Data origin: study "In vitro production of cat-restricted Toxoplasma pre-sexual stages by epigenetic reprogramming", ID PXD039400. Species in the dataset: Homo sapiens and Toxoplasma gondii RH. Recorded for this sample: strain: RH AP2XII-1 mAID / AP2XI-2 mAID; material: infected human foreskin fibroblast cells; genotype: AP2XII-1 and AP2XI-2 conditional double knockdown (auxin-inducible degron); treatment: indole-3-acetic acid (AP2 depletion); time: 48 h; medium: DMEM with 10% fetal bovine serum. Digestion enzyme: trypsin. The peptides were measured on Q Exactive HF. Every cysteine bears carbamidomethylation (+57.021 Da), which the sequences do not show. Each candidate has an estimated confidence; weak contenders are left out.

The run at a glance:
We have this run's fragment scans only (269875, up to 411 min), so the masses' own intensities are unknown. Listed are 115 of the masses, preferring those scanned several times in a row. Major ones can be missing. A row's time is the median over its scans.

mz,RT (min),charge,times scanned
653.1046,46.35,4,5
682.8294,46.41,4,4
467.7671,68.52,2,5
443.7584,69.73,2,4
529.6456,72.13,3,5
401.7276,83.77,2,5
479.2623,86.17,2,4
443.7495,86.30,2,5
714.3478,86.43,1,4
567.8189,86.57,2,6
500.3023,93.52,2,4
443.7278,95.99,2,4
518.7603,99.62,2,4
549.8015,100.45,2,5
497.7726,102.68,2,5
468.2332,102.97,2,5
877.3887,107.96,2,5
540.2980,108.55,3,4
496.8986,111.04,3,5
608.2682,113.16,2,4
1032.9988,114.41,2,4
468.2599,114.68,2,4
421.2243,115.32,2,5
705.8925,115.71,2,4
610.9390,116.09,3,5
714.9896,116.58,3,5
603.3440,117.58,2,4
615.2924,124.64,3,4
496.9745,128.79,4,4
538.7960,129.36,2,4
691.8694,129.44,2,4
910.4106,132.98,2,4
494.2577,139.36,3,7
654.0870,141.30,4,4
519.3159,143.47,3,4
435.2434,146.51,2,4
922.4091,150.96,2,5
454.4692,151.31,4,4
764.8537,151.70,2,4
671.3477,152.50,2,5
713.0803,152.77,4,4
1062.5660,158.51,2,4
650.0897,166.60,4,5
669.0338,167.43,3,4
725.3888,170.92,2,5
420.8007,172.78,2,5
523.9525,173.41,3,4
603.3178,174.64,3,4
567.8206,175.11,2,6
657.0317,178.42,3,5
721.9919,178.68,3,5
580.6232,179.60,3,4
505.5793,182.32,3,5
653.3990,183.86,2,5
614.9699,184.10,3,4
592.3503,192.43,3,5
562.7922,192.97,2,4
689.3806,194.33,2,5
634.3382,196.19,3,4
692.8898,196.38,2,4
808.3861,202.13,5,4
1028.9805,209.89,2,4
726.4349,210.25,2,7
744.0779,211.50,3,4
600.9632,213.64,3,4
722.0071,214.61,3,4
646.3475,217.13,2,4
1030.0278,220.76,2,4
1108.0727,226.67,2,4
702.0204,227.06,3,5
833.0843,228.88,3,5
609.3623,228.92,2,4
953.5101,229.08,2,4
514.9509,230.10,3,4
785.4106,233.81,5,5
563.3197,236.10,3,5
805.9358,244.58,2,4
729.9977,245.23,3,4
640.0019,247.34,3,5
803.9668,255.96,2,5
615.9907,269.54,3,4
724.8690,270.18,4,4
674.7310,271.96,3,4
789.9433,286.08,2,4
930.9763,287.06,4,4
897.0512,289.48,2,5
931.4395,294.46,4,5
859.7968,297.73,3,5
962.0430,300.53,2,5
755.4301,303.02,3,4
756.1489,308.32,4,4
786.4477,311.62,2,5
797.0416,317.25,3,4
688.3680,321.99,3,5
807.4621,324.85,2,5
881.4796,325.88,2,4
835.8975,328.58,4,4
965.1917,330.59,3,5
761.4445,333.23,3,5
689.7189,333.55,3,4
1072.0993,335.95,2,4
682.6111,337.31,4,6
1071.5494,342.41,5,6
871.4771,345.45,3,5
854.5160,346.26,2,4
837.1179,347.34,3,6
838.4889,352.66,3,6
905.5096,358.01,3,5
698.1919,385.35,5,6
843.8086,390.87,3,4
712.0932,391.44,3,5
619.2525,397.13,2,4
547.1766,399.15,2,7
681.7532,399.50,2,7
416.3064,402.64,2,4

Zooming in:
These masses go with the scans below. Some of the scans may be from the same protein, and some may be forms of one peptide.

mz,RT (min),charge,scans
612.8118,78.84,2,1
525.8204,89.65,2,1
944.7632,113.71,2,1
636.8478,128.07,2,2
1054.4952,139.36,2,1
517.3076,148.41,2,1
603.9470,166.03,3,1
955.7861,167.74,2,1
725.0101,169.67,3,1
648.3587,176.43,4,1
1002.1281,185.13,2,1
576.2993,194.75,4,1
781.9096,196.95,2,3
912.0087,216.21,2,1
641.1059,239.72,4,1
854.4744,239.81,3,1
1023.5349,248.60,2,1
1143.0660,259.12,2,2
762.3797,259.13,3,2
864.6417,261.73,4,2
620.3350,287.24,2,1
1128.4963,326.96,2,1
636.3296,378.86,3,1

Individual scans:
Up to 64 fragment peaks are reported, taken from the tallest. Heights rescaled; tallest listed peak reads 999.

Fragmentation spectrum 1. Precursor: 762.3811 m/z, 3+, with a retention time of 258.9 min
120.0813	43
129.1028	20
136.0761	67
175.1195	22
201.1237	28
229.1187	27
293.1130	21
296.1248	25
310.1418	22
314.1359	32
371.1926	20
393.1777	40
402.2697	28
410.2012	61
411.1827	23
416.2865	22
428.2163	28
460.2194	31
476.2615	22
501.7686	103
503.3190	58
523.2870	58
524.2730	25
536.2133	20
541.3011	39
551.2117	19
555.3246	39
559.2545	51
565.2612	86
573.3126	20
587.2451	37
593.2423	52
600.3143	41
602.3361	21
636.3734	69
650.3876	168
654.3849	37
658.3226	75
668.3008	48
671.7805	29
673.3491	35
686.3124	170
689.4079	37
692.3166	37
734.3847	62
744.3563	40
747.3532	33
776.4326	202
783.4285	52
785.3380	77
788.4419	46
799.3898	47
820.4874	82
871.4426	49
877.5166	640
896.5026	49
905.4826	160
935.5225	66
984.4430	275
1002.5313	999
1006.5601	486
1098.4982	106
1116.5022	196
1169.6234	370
Identified fragments:
402.2697: y(4)
503.3190: y(5) +T
650.3876: y(6) +F
820.4874: y(8) +GI
877.5166: y(9) +G
1006.5601: y(10) +E
1169.6234: y(11) +Y
536.2133: b(4)
593.2423: b(5) +G
1116.5022: b(10)
129.1028: y(1)-H2O
1098.4982: b(10)-H2O
296.1248: int. PDT-H2O
310.1418: int. PPD
314.1359: int. PDT
524.2730: int. PPDTL
120.0813: imm(F)
136.0761: imm(Y)
Best hit: VCFEGPPDTLYEGGIFTAALK
Probability correct: 90%
From: Ubiquitin-conjugating enzyme subfamily protein (TGVEG_202820, B9QFT1, Toxoplasma gondii)

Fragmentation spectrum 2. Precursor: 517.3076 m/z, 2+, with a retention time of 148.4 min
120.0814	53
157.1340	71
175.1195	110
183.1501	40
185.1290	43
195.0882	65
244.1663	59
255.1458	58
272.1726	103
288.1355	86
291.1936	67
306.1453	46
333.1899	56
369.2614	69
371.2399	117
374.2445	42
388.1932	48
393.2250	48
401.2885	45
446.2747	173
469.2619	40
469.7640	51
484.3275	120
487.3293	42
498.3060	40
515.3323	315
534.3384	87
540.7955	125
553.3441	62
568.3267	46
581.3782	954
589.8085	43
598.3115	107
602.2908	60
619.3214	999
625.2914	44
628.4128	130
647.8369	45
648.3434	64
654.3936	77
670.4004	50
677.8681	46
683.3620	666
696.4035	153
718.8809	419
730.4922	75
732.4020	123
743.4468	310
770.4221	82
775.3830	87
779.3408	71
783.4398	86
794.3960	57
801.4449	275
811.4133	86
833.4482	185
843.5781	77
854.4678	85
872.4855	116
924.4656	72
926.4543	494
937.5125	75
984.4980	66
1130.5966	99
Identified fragments:
175.1195: y(1) +R
272.1726: y(2) +P
371.2399: y(3) +V
484.3275: y(4) +I
581.3782: y(5) +P
291.1936: y(5)++
696.4035: y(6) +D
255.1458: y(2)-NH3
Best hit: (-17.03)-QIIDPIVPR
Probability correct: 99%
From: glutamate--tRNA ligase (TGRH88_067150, A0A7J6K1C9, Toxoplasma gondii)

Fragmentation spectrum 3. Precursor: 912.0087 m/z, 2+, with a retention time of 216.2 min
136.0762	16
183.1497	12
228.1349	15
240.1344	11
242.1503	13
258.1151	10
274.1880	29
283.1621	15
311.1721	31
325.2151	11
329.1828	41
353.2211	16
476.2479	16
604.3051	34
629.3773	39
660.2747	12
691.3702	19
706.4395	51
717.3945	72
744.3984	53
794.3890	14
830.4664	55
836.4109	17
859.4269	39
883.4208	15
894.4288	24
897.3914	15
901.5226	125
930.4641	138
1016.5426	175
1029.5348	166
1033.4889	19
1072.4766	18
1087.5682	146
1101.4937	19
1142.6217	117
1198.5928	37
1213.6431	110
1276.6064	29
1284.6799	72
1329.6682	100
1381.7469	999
Identified fragments:
629.3773: y(6)
744.3984: y(7) +D
859.4269: y(8) +D
930.4641: y(9) +A
1029.5348: y(10) +V
1142.6217: y(11) +L
1213.6431: y(12) +A
1284.6799: y(13) +A
1381.7469: y(14) +P
691.3702: y(14)++
228.1349: b(2) +LN
329.1828: b(3) +T
311.1721: b(3)-H2O
240.1344: int. PAA
353.2211: int. LPAA
Best hit: LNTLPAALVADDAQAALR
Probability correct: 99%
From: PH domain-containing protein (TGVEG_226340, V4ZFL3, Toxoplasma gondii)

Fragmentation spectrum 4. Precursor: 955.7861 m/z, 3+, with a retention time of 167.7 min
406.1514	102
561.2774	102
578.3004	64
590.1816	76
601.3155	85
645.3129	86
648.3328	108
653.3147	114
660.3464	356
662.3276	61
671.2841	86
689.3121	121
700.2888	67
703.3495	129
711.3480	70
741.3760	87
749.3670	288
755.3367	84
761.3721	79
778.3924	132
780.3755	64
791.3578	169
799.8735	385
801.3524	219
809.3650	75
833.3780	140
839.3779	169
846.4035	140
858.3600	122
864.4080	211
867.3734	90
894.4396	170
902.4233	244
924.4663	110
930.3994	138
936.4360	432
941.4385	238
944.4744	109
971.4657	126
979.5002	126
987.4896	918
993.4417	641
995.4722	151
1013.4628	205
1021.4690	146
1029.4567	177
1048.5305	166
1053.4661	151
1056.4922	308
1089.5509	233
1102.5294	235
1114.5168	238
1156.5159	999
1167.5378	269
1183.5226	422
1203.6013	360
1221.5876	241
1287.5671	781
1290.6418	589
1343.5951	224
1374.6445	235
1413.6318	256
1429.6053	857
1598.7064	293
Identified fragments:
561.2774: y(5)
648.3328: y(6) +S
749.3670: y(7) +T
864.4080: y(8) +D
993.4417: y(9) +E
1156.5159: y(10) +Y
1429.6053: y(12) +SW
936.4360: b(16)++
1221.5876: b(11)-H2O
846.4035: b(15)-NH3++
Best hit: TVWVVHQGACTPVSWYEDTSAEDVK picked at isotope +1
Probability correct: 90%
From: PH domain-containing protein (TGVEG_226340, V4ZFL3, Toxoplasma gondii)

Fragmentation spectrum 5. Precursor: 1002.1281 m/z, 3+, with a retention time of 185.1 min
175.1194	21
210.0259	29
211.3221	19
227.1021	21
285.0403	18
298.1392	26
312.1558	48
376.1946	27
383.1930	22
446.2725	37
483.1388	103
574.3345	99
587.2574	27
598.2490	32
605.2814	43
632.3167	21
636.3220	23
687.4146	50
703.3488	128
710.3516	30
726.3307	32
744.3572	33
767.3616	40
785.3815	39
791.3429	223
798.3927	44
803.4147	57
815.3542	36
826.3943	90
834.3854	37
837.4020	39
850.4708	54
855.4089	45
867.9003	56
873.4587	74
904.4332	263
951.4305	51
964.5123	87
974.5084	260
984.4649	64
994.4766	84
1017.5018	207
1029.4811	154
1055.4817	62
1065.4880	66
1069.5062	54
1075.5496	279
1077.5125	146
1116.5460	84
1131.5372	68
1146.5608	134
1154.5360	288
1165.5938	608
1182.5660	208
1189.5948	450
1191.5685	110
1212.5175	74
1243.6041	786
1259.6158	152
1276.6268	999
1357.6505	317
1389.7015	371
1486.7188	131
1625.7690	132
Identified fragments:
175.1194: y(1) +R
376.1946: y(3) +NS
791.3429: y(6) +WND
904.4332: y(7) +I
1017.5018: y(8) +L
1146.5608: y(9) +E
1243.6041: y(10) +P
1357.6505: y(11) +N
1486.7188: y(12) +E
1029.4811: y(17)++
1154.5360: y(19)++ +HI
598.2490: b(6)
834.3854: b(8) +VH
587.2574: y(5)-H2O
1077.5125: b(10)-NH3
815.3542: b(15)-H2O++
1191.5685: b(21)-H2O++
298.1392: int. PEA
Best hit: DNPEAAVHIFEGTHENPELIWNDNSR
Probability correct: 90%
From: DnaJ homolog subfamily C member 13 (DNAJC13, O75165, Homo sapiens)

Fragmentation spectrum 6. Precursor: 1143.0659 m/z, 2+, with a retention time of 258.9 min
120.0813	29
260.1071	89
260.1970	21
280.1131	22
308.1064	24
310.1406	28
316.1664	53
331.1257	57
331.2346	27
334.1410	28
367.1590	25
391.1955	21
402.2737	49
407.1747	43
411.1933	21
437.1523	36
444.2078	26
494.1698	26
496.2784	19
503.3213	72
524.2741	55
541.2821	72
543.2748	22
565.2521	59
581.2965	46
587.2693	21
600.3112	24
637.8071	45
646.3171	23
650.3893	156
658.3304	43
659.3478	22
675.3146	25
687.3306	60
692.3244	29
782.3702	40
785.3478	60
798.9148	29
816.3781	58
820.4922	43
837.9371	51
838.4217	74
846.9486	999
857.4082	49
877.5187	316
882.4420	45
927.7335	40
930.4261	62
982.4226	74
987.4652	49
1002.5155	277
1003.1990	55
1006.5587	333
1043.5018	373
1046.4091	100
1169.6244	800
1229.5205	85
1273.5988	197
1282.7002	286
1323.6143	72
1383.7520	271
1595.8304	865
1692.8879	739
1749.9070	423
Same neutral mass as scan 1, in a different charge state and at about the same time. Shared peaks include scan 1's y(4), y(5), y(6), y(8), y(9), y(10) and y(11).
Identified fragments:
260.1970: y(2) +LK
331.2346: y(3) +A
402.2737: y(4) +A
503.3213: y(5) +T
650.3893: y(6) +F
820.4922: y(8) +GI
877.5187: y(9) +G
1006.5587: y(10) +E
1169.6244: y(11) +Y
1282.7002: y(12) +L
1383.7520: y(13) +T
1595.8304: y(15) +PD
1692.8879: y(16) +P
846.9486: y(16)++
1749.9070: y(17) +G
260.1071: b(2) +VC
407.1747: b(3) +F
837.9371: y(16)-H2O++
280.1131: int. CF-CO
308.1064: int. CF
310.1406: int. PPD
334.1410: int. FEG
367.1590: int. GPPD
391.1955: int. FTAA
437.1523: int. CFE
494.1698: int. CFEG
524.2741: int. PPDTL
120.0813: imm(F)
Best hit: VCFEGPPDTLYEGGIFTAALK
Probability correct: 99%
From: Ubiquitin-conjugating enzyme subfamily protein (TGVEG_202820, B9QFT1, Toxoplasma gondii)

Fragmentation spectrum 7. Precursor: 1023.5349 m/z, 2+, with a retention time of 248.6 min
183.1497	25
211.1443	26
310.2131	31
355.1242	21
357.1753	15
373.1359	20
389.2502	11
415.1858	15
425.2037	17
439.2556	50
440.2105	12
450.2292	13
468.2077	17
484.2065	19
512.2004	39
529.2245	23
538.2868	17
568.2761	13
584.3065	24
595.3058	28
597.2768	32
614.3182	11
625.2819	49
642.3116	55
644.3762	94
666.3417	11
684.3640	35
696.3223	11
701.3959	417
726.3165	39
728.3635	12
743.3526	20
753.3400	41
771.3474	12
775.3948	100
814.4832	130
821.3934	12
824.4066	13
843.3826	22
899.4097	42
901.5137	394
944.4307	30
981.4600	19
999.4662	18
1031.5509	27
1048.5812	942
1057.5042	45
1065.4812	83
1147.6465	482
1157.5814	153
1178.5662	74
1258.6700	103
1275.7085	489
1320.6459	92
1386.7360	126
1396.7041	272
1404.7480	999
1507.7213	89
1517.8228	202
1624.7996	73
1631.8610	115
Identified fragments:
389.2502: y(3) +TLR
644.3762: y(6) +PSA
701.3959: y(7) +G
814.4832: y(8) +L
901.5137: y(9) +S
1048.5812: y(10) +F
1147.6465: y(11) +V
1275.7085: y(12) +Q
1404.7480: y(13) +E
1517.8228: y(14) +I
1631.8610: y(15) +N
415.1858: b(4)
529.2245: b(5) +N
642.3116: b(6) +I
771.3474: b(7) +E
899.4097: b(8) +Q
684.3640: y(7)-NH3
1031.5509: y(10)-NH3
1258.6700: y(12)-NH3
1386.7360: y(13)-H2O
512.2004: b(5)-NH3
625.2819: b(6)-NH3
753.3400: b(7)-H2O
981.4600: b(9)-NH3
614.3182: a(6)
743.3526: a(7)
355.1242: int. EEN-H2O
357.1753: int. ENI
373.1359: int. EEN
Best hit: GVEENIEQVFSLGPSATLR
Probability correct: 99%
From: SUSA (BN1205_103070, B6KFT8, Toxoplasma gondii)
Another precursor seems to contribute: QIAELGIYPAVDPLDSTSR/2 at m/z 1023.04, with y(4) 450.2292, y(7) 775.3948, y(11) 1157.5814, y(12) 1320.6459

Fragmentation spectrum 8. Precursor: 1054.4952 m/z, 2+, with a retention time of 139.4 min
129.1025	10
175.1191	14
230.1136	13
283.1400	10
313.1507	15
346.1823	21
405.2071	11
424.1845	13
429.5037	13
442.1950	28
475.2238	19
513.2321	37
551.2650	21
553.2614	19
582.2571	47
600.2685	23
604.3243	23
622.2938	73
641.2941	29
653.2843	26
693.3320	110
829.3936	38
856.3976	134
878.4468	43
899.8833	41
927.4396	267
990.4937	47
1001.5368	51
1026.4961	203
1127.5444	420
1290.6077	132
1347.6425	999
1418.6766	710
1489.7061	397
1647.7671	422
Identified fragments:
175.1191: y(1) +R
346.1823: y(3) +NG
475.2238: y(4) +E
622.2938: y(5) +F
693.3320: y(6) +A
856.3976: y(7) +Y
927.4396: y(8) +A
1026.4961: y(9) +V
1127.5444: y(10) +T
1290.6077: y(11) +Y
1347.6425: y(12) +G
1418.6766: y(13) +A
1489.7061: y(14) +A
1647.7671: y(16) +GT
230.1136: b(3) +SAA
313.1507: b(4)-H2O
442.1950: b(5)-H2O
600.2685: b(7)-H2O
Best hit: SAATEGTAAGYTVAYAFENGR picked at isotope +1
Probability correct: 99%
From: SUSA (BN1205_103070, B6KFT8, Toxoplasma gondii)

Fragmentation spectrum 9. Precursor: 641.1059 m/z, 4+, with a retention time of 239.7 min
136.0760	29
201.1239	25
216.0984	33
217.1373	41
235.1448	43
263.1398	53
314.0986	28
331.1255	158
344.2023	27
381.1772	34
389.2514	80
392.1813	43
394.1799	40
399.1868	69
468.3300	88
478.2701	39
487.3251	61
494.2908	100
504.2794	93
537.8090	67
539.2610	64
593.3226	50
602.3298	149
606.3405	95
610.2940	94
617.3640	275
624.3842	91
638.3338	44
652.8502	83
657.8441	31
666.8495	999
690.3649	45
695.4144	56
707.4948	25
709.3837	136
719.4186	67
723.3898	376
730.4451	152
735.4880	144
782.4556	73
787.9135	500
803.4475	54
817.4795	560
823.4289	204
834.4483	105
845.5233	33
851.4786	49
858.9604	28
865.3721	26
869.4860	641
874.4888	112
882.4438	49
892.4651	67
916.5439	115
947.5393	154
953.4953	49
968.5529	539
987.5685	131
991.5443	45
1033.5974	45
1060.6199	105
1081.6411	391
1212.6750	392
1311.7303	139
Identified fragments:
916.5439: y(8)
817.4795: b(7)
874.4888: b(8) +G
987.5685: b(9) +L
494.2908: b(9)++
787.9135: b(14)++
823.4289: b(15)++ +A
Best hit: (-17.03)-QLSRHLVGLWTADNATATNLLKR
Probability correct: 60%
From: DnaJ homolog subfamily C member 13 (DNAJC13, O75165, Homo sapiens), if the peptide is right
Another precursor seems to contribute: TNDIYVMLVSSAHGVALK/3 at m/z 640.01, with b(2) 216.0984, b(3) 331.1255, y(5) 487.3251, y(6) 624.3842, y(8) 782.4556, y(9) 869.4860, y(10) 968.5529, y(11) 1081.6411, y(12) 1212.6750

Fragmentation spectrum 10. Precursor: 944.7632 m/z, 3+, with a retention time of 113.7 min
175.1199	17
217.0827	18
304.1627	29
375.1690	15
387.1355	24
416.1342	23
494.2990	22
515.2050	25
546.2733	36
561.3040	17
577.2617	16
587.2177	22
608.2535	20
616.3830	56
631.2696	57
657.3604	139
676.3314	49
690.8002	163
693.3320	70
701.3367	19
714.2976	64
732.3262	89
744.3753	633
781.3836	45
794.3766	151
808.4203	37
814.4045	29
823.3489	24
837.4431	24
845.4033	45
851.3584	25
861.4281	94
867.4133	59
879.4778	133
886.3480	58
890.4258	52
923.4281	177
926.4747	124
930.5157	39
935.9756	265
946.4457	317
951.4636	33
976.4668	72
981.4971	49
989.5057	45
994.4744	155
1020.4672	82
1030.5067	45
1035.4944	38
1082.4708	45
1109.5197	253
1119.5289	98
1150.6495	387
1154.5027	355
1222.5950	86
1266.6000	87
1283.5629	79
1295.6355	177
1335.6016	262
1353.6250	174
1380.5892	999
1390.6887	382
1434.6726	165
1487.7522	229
Identified fragments:
175.1199: y(1) +R
546.2733: y(4) +QEN
693.3320: y(5) +F
794.3766: y(6) +T
923.4281: y(7) +E
994.4744: y(8) +A
1154.5027: y(9) +C
1283.5629: y(10) +E
1380.5892: y(11) +P
690.8002: y(11)++
217.0827: b(2) +SE
886.3480: b(8)
1082.4708: b(10) +PV
577.2617: b(11)++ +A
1266.6000: b(12) +L
1353.6250: b(13) +S
976.4668: y(8)-H2O
867.4133: y(15)-NH3++
1335.6016: b(13)-H2O
1434.6726: b(14)-H2O
946.4457: b(18)-H2O++
387.1355: int. PEC
587.2177: int. PECAE
Best hit: SEVDACSHPVALSVPECAETFQENR
Probability correct: 99%
From: Putative transcription factor btf3 (BN1205_077350, B9QBV4, Toxoplasma gondii)
Another precursor seems to contribute: TDDAPPALYTLTPDDER/2 at m/z 945.44, with y(2) 304.1627, y(6) 732.3262, b(8) 781.3836, y(7) 845.4033, y(9) 1109.5197, y(13) 1487.7522

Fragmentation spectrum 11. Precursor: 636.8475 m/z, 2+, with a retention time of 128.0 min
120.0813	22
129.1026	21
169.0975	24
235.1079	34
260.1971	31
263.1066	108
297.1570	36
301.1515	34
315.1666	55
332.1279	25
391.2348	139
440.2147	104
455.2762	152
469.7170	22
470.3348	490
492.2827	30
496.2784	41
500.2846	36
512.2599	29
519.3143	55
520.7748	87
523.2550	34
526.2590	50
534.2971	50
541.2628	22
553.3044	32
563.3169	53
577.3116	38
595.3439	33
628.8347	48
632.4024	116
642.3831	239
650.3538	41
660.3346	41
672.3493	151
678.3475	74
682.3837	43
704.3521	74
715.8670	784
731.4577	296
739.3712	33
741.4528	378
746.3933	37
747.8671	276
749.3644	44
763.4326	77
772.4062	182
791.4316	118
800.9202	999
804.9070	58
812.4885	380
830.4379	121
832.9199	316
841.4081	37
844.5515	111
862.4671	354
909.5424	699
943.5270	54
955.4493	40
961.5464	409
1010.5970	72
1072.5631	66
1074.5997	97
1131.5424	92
Identified fragments:
260.1971: y(2) +LK
470.3348: y(4) +PL
642.3831: y(6) +GD
741.4528: y(7) +V
812.4885: y(8) +A
909.5424: y(9) +P
455.2762: y(9)++
1010.5970: y(10) +T
563.3169: y(11)++ +D
263.1066: b(2) +FD
129.1026: y(1)-H2O
235.1079: a(2)
440.2147: int. PAVGD
120.0813: imm(F)
Best hit: FDTPAVGDPLLK
Probability correct: 99%
From: glutamate--tRNA ligase (TGRH88_067150, A0A7J6K1C9, Toxoplasma gondii)

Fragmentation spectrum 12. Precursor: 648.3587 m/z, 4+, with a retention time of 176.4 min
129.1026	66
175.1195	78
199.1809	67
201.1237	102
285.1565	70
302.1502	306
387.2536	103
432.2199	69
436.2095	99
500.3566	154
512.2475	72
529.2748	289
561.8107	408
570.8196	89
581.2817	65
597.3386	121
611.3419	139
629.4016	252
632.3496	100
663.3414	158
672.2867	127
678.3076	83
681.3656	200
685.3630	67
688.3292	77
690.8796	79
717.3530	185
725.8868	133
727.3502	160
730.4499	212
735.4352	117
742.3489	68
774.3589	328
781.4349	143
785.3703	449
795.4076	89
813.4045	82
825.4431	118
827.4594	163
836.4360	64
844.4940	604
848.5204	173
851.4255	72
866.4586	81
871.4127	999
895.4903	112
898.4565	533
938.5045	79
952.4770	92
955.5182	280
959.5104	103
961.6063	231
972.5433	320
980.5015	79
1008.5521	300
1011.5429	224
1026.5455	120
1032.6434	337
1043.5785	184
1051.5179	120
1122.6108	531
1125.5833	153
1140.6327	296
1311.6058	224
Identified fragments:
175.1195: y(1) +R
500.3566: y(4) +LVL
629.4016: y(5) +E
730.4499: y(6) +T
844.4940: y(7) +N
972.5433: y(8) +Q
1043.5785: y(9) +A
1140.6327: y(10) +P
570.8196: y(10)++
685.3630: y(13)++ +ASA
781.4349: b(6)
895.4903: b(7) +N
1008.5521: b(8) +L
1122.6108: b(10) +GG
561.8107: b(10)++
611.3419: b(11)++ +V
725.8868: b(14)++ +ASA
827.4594: y(7)-NH3
955.5182: y(8)-NH3
1026.5455: y(9)-NH3
597.3386: y(11)-H2O++
681.3656: b(13)-H2O++
285.1565: int. NLG
512.2475: int. PAQNT
Best hit: KLHW(+31.99)LANLGGVASAPAQNTELVLR
Probability correct: 80%
From: glutamate--tRNA ligase (TGRH88_067150, A0A7J6K1C9, Toxoplasma gondii), if the peptide is right

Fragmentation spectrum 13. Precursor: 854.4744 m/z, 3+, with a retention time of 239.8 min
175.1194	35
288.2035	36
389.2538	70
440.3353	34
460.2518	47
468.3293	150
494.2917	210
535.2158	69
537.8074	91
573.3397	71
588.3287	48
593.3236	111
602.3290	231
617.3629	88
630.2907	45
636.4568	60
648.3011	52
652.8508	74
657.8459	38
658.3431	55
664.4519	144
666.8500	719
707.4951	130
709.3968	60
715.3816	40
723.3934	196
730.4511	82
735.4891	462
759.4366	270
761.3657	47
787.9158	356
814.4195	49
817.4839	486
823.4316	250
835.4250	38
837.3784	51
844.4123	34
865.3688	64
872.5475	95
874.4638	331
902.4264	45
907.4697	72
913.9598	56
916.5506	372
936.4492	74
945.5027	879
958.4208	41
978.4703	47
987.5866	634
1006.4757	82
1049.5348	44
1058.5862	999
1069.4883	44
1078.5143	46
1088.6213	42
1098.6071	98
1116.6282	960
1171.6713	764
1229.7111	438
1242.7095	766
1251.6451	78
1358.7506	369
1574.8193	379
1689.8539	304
Identified fragments:
175.1194: y(1) +R
916.5506: y(8)
817.4839: b(7)
987.5866: b(9) +GL
494.2917: b(9)++
1574.8193: b(14)
787.9158: b(14)++
823.4316: b(15)++ +A
1116.6282: y(20)-H2O++
814.4195: b(15)-H2O++
Best hit: (-17.03)-QLSRHLVGLWTADNATATNLLKR
Probability correct: 60%
From: DnaJ homolog subfamily C member 13 (DNAJC13, O75165, Homo sapiens), if the peptide is right
Another precursor seems to contribute: DGAGYALLADSVLAVDR/2 at m/z 853.44, with y(4) 460.2518, b(6) 535.2158, y(5) 573.3397, b(7) 648.3011, y(7) 759.4366, y(8) 874.4638, y(9) 945.5027, y(10) 1058.5862, y(11) 1171.6713, y(12) 1242.7095

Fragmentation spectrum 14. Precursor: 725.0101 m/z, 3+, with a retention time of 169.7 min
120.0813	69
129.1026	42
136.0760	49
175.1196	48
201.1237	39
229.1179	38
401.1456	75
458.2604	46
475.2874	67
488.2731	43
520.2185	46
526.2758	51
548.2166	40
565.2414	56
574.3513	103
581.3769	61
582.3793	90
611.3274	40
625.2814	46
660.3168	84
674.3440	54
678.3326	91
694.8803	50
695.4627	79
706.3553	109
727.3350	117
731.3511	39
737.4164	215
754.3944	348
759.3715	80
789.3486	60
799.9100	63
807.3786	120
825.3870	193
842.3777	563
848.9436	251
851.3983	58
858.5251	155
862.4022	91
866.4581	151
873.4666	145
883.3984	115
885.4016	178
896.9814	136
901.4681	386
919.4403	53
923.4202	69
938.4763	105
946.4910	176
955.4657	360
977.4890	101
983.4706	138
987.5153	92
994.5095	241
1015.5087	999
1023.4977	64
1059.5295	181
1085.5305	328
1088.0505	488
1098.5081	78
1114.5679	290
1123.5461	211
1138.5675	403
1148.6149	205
Identified fragments:
475.2874: y(4)
574.3513: y(5) +V
737.4164: y(6) +Y
866.4581: y(7) +E
994.5095: y(8) +Q
1123.5461: y(9) +E
565.2414: b(4)
678.3326: b(5) +I
807.3786: b(6) +E
129.1026: y(1)-H2O
458.2604: y(4)-NH3
977.4890: y(8)-NH3
401.1456: b(3)-NH3
548.2166: b(4)-NH3
660.3168: b(5)-H2O
789.3486: b(6)-H2O
120.0813: imm(F)
136.0760: imm(Y)
Best hit: QAW(+31.99)FIENEEQEYVQTVK
Probability correct: 85%
From: Annexin A1 (ANXA1, P04083, Homo sapiens)

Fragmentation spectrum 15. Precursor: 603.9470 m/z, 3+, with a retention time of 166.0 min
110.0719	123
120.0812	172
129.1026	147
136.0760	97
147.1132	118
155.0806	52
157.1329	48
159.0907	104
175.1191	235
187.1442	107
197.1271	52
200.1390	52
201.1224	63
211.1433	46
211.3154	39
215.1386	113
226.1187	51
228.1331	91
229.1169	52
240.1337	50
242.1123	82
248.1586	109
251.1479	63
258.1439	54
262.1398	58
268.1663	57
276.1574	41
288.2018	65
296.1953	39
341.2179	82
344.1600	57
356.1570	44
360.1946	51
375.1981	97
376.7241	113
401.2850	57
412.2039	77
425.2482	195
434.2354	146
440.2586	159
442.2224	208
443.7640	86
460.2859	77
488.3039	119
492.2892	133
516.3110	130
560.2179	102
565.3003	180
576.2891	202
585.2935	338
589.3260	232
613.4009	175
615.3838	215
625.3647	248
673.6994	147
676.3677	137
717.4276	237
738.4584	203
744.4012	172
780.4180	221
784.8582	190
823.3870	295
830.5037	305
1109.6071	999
Identified fragments:
147.1132: y(1) +K
248.1586: y(2) +T
434.2354: y(3) +W
676.3677: y(5) +EL
784.8582: y(12)++
242.1123: b(3) +SGP
129.1026: y(1)-H2O
110.0719: imm(H)
120.0812: imm(F)
136.0760: imm(Y)
159.0907: imm(W)
Best hit: SGPYGFHEMQELWTK
Probability correct: 60%
From: DnaJ homolog subfamily C member 13 (DNAJC13, O75165, Homo sapiens), if the peptide is right

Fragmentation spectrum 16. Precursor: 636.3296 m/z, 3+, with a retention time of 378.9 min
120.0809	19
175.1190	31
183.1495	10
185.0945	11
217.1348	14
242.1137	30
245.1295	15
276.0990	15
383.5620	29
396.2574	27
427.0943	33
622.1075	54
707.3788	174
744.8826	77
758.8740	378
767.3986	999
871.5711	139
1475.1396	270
Identified fragments: no ion series assigned
Best hit: unidentified

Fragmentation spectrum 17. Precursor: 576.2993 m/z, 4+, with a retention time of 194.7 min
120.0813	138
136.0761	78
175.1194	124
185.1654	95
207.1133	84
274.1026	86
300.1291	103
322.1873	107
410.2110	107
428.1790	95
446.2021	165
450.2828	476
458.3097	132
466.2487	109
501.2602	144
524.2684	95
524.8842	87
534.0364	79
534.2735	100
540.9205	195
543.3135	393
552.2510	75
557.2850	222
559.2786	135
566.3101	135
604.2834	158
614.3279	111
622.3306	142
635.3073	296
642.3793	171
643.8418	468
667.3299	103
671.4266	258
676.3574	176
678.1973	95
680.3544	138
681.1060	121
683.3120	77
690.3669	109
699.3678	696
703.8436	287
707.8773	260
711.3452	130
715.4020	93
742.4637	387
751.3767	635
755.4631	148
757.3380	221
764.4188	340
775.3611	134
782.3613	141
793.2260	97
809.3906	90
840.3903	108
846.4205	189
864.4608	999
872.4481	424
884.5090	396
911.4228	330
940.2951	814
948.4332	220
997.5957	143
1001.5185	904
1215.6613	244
Identified fragments:
450.2828: y(3) +FRK
622.3306: y(5) +GD
751.3767: y(6) +E
864.4608: y(7) +L
1001.5185: y(8) +H
501.2602: y(8)++
1215.6613: y(10) +TL
643.8418: y(11)++ +A
707.8773: y(12)++ +Q
764.4188: y(13)++ +I
872.4481: y(15)++ +SE
559.2786: b(6)
775.3611: b(8) +SE
699.3678: y(12)-NH3++
428.1790: b(5)-H2O
757.3380: b(8)-H2O
711.3452: b(14)-NH3++
274.1026: int. SGE
120.0813: imm(F)
Best hit: TASGEISEIQATLHLEGDFRK
Probability correct: 99%
From: glutamate--tRNA ligase (TGRH88_067150, A0A7J6K1C9, Toxoplasma gondii)

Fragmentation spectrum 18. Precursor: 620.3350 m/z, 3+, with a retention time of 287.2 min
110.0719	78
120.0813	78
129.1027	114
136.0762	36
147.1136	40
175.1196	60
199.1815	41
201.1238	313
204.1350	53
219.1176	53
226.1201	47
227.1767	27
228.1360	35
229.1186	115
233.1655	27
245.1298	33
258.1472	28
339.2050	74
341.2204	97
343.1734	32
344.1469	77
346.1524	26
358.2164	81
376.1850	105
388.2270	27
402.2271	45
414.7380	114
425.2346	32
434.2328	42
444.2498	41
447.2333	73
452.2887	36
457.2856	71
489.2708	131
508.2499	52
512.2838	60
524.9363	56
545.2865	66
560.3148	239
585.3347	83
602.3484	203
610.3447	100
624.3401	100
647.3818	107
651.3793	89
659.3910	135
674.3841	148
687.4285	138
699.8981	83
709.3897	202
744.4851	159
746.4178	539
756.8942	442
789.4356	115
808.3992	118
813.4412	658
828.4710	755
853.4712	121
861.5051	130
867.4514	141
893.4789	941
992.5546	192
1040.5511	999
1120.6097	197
Identified fragments:
175.1196: y(1) +R
447.2333: y(4) +SNA
560.3148: y(5) +L
659.3910: y(6) +V
746.4178: y(7) +S
893.4789: y(8) +F
992.5546: y(9) +V
1120.6097: y(10) +Q
867.4514: b(7)
343.1734: y(3)-NH3
219.1176: a(2)
110.0719: imm(H)
120.0813: imm(F)
Best hit: M(+15.99)VELLHQVFSVLSNAR
Probability correct: 99%
From: PH domain-containing protein (TGVEG_226340, V4ZFL3, Toxoplasma gondii)

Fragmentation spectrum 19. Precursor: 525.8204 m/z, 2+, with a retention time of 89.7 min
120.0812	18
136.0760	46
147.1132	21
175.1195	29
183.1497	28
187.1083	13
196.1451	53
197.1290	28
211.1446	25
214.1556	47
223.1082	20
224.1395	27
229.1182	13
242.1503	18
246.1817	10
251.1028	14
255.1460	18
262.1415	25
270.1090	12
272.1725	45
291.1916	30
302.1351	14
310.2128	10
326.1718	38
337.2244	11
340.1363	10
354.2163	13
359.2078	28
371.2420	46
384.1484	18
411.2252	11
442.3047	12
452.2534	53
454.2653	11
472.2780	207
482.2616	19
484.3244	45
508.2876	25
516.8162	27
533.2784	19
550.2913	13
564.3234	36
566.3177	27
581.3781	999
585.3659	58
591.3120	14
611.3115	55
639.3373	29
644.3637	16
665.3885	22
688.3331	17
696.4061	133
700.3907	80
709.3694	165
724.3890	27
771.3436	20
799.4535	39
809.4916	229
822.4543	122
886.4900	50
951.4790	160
Relative to scan 2, the neutral mass is about 17.03 Da heavier. The peaks in common include scan 2's y(1), y(2), y(3), y(4), y(5), y(5)++ and y(6).
Identified fragments:
175.1195: y(1) +R
272.1725: y(2) +P
371.2420: y(3) +V
484.3244: y(4) +I
581.3781: y(5) +P
291.1916: y(5)++
696.4061: y(6) +D
809.4916: y(7) +I
242.1503: b(2) +QI
255.1460: y(2)-NH3
354.2163: y(3)-NH3
224.1395: b(2)-H2O
337.2244: b(3)-H2O
452.2534: b(4)-H2O
550.2913: b(5)-NH3
214.1556: a(2)
516.8162: prec-H2O++
183.1497: int. PI-CO
197.1290: int. VP
211.1446: int. PI
229.1182: int. ID
310.2128: int. PIV
326.1718: int. IDP
Best hit: QIIDPIVPR
Probability correct: 99%
From: glutamate--tRNA ligase (TGRH88_067150, A0A7J6K1C9, Toxoplasma gondii)

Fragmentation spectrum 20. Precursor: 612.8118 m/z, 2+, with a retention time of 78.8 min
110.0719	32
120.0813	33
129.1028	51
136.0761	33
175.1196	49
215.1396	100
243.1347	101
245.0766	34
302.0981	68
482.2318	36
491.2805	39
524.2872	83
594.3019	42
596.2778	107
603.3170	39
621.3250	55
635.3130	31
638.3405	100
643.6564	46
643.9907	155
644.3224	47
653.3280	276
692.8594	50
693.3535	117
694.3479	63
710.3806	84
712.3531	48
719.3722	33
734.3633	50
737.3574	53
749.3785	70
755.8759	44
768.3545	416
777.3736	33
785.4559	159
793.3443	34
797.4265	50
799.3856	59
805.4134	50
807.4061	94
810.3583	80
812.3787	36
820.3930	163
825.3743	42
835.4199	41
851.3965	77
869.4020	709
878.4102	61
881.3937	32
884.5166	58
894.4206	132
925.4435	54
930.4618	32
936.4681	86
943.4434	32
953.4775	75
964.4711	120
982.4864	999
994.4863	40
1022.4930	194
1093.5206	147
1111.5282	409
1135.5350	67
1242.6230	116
Identified fragments:
175.1196: y(1) +R
524.2872: y(4) +TTF
653.3280: y(5) +E
768.3545: y(6) +D
869.4020: y(7) +T
982.4864: y(8) +L
1111.5282: y(9) +E
243.1347: b(2) +IE
635.3130: y(5)-H2O
851.3965: y(7)-H2O
964.4711: y(8)-H2O
1093.5206: y(9)-H2O
215.1396: a(2)
245.0766: int. DE
120.0813: imm(F)
Best hit: IELTDETTFR
Probability correct: 99%
From: Putative transcription factor btf3 (BN1205_077350, B9QBV4, Toxoplasma gondii)

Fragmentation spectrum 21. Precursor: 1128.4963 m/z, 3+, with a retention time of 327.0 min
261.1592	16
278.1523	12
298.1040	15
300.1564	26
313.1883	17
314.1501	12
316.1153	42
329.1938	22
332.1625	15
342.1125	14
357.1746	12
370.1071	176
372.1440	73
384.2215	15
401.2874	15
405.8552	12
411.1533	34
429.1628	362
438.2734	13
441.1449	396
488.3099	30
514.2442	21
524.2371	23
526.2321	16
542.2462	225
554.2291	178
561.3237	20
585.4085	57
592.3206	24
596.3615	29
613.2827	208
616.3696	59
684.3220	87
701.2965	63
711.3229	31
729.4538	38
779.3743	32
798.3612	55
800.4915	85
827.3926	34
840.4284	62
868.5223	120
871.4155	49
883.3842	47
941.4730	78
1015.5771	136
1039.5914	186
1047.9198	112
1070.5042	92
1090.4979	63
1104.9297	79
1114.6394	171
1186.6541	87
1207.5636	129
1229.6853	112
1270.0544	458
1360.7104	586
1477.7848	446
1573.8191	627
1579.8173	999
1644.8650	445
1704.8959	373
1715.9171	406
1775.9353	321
Identified fragments: no ion series assigned
Best hit: unassigned

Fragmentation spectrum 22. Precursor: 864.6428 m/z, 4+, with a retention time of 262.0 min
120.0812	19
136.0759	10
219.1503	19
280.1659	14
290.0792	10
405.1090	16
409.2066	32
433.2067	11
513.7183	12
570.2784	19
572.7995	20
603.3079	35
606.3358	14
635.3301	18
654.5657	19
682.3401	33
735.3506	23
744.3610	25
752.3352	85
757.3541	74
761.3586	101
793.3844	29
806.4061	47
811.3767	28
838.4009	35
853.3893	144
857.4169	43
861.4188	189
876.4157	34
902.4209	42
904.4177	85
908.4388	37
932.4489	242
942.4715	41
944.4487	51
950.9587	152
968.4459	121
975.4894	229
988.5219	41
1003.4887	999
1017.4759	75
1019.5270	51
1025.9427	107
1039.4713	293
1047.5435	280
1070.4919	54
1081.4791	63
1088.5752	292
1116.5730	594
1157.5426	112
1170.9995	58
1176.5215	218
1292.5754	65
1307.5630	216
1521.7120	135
Identified fragments:
409.2066: y(3) +FDK
853.3893: y(7)
1039.4713: y(8) +W
1176.5215: y(9) +H
1307.5630: y(10) +M
1521.7120: y(12) +TL
761.3586: y(12)++
968.4459: y(16)++
1025.9427: y(17)++ +D
1070.4919: y(27)+++
861.4188: b(7)
932.4489: b(8) +A
1003.4887: b(9) +A
1116.5730: b(10) +L
1081.4791: y(18)-H2O++
752.3352: b(13)-NH3++
219.1503: a(2)
975.4894: a(9)
1088.5752: a(10)
290.0792: int. CE
405.1090: int. CED
120.0812: imm(F)
Best hit: VFIDRDDAALCEDGEEVTLMHWGNCIFDK
Probability correct: 90%
From: glutamate--tRNA ligase (TGRH88_067150, A0A7J6K1C9, Toxoplasma gondii)

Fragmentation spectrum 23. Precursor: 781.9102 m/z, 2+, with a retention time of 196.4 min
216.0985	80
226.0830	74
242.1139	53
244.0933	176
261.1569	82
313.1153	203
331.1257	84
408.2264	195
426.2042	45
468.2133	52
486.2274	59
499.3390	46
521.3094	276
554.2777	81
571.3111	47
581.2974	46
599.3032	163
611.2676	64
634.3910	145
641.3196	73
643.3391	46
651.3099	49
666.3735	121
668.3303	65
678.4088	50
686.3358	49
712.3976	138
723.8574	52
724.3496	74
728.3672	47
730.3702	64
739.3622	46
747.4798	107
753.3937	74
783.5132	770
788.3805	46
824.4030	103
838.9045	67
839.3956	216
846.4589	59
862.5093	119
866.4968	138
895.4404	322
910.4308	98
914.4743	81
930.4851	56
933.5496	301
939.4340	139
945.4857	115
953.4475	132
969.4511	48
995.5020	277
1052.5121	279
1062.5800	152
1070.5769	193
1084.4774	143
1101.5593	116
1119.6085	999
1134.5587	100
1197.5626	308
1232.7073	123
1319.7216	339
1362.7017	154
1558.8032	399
Identified fragments:
261.1569: y(2) +NK
408.2264: y(3) +F
521.3094: y(4) +L
634.3910: y(5) +L
747.4798: y(6) +L
862.5093: y(7) +D
933.5496: y(8) +A
1062.5800: y(9) +E
1119.6085: y(10) +G
1232.7073: y(11) +L
1319.7216: y(12) +S
244.0933: b(2) +NE
331.1257: b(3) +S
226.0830: b(2)-H2O
313.1153: b(3)-H2O
426.2042: b(4)-H2O
216.0985: a(2)
Best hit: NESLGEADLLLFNK
Probability correct: 99%
From: glutamate--tRNA ligase (TGRH88_067150, A0A7J6K1C9, Toxoplasma gondii)

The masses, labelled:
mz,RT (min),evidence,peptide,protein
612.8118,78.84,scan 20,IELTDETTFR,Putative transcription factor btf3 (B9QBV4)
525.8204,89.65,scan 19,QIIDPIVPR,glutamate--tRNA ligase (A0A7J6K1C9)
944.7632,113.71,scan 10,SEVDACSHPVALSVPECAETFQENR,Putative transcription factor btf3 (B9QBV4)
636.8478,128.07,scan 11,FDTPAVGDPLLK,glutamate--tRNA ligase (A0A7J6K1C9)
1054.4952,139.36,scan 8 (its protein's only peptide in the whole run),SAATEGTAAGYTVAYAFENGR picked at isotope +1,SUSA (B6KFT8) (rests on one peptide)
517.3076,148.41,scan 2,(-17.03)-QIIDPIVPR,glutamate--tRNA ligase (A0A7J6K1C9)
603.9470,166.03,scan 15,SGPYGFHEMQELWTK (uncertain),"DNAJC13, if the peptide is right"
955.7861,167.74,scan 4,TVWVVHQGACTPVSWYEDTSAEDVK picked at isotope +1,PH domain-containing protein (V4ZFL3)
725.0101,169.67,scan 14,QAW(+31.99)FIENEEQEYVQTVK,ANXA1
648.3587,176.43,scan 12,KLHW(+31.99)LANLGGVASAPAQNTELVLR (uncertain),"glutamate--tRNA ligase (A0A7J6K1C9), if the peptide is right"
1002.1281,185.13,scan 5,DNPEAAVHIFEGTHENPELIWNDNSR,DNAJC13
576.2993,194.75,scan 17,TASGEISEIQATLHLEGDFRK,glutamate--tRNA ligase (A0A7J6K1C9)
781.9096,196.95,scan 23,NESLGEADLLLFNK,glutamate--tRNA ligase (A0A7J6K1C9)
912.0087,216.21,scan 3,LNTLPAALVADDAQAALR,PH domain-containing protein (V4ZFL3)
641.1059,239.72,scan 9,(-17.03)-QLSRHLVGLWTADNATATNLLKR (uncertain),"DNAJC13, if the peptide is right"
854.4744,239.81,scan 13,(-17.03)-QLSRHLVGLWTADNATATNLLKR (uncertain),"DNAJC13, if the peptide is right"
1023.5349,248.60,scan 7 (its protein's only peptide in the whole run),GVEENIEQVFSLGPSATLR,SUSA (B6KFT8) (rests on one peptide)
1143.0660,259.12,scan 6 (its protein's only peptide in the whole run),VCFEGPPDTLYEGGIFTAALK,Ubiquitin-conjugating enzyme subfamily protein (B9QFT1) (rests on one peptide)
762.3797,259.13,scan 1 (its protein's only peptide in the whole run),VCFEGPPDTLYEGGIFTAALK,Ubiquitin-conjugating enzyme subfamily protein (B9QFT1) (rests on one peptide)
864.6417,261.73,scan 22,VFIDRDDAALCEDGEEVTLMHWGNCIFDK,glutamate--tRNA ligase (A0A7J6K1C9)
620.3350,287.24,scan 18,M(+15.99)VELLHQVFSVLSNAR,PH domain-containing protein (V4ZFL3)
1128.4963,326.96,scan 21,unassigned,-
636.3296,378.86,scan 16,unassigned,-

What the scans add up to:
- Scans 2, 11, 17, 19, 22 and 23: 5 peptides of glutamate--tRNA ligase (TGRH88_067150, A0A7J6K1C9, Toxoplasma gondii). These scans cover residues 544-552, 583-625, 629-649 and 704-715 of its 774 residues. Scan 12 may belong here too.
- Scans 3, 4 and 18: 3 peptides of PH domain-containing protein (TGVEG_226340, V4ZFL3, Toxoplasma gondii). These scans cover residues 397-421, 850-865 and 1101-1118 of its 1163 residues.
- Scans 7 and 8: 2 peptides of SUSA (BN1205_103070, B6KFT8, Toxoplasma gondii). These scans cover residues 43-61 and 76-96 of its 354 residues.
- Scans 10 and 20: 2 peptides of Putative transcription factor btf3 (BN1205_077350, B9QBV4, Toxoplasma gondii). These scans cover residues 310-334 and 515-524 of its 564 residues.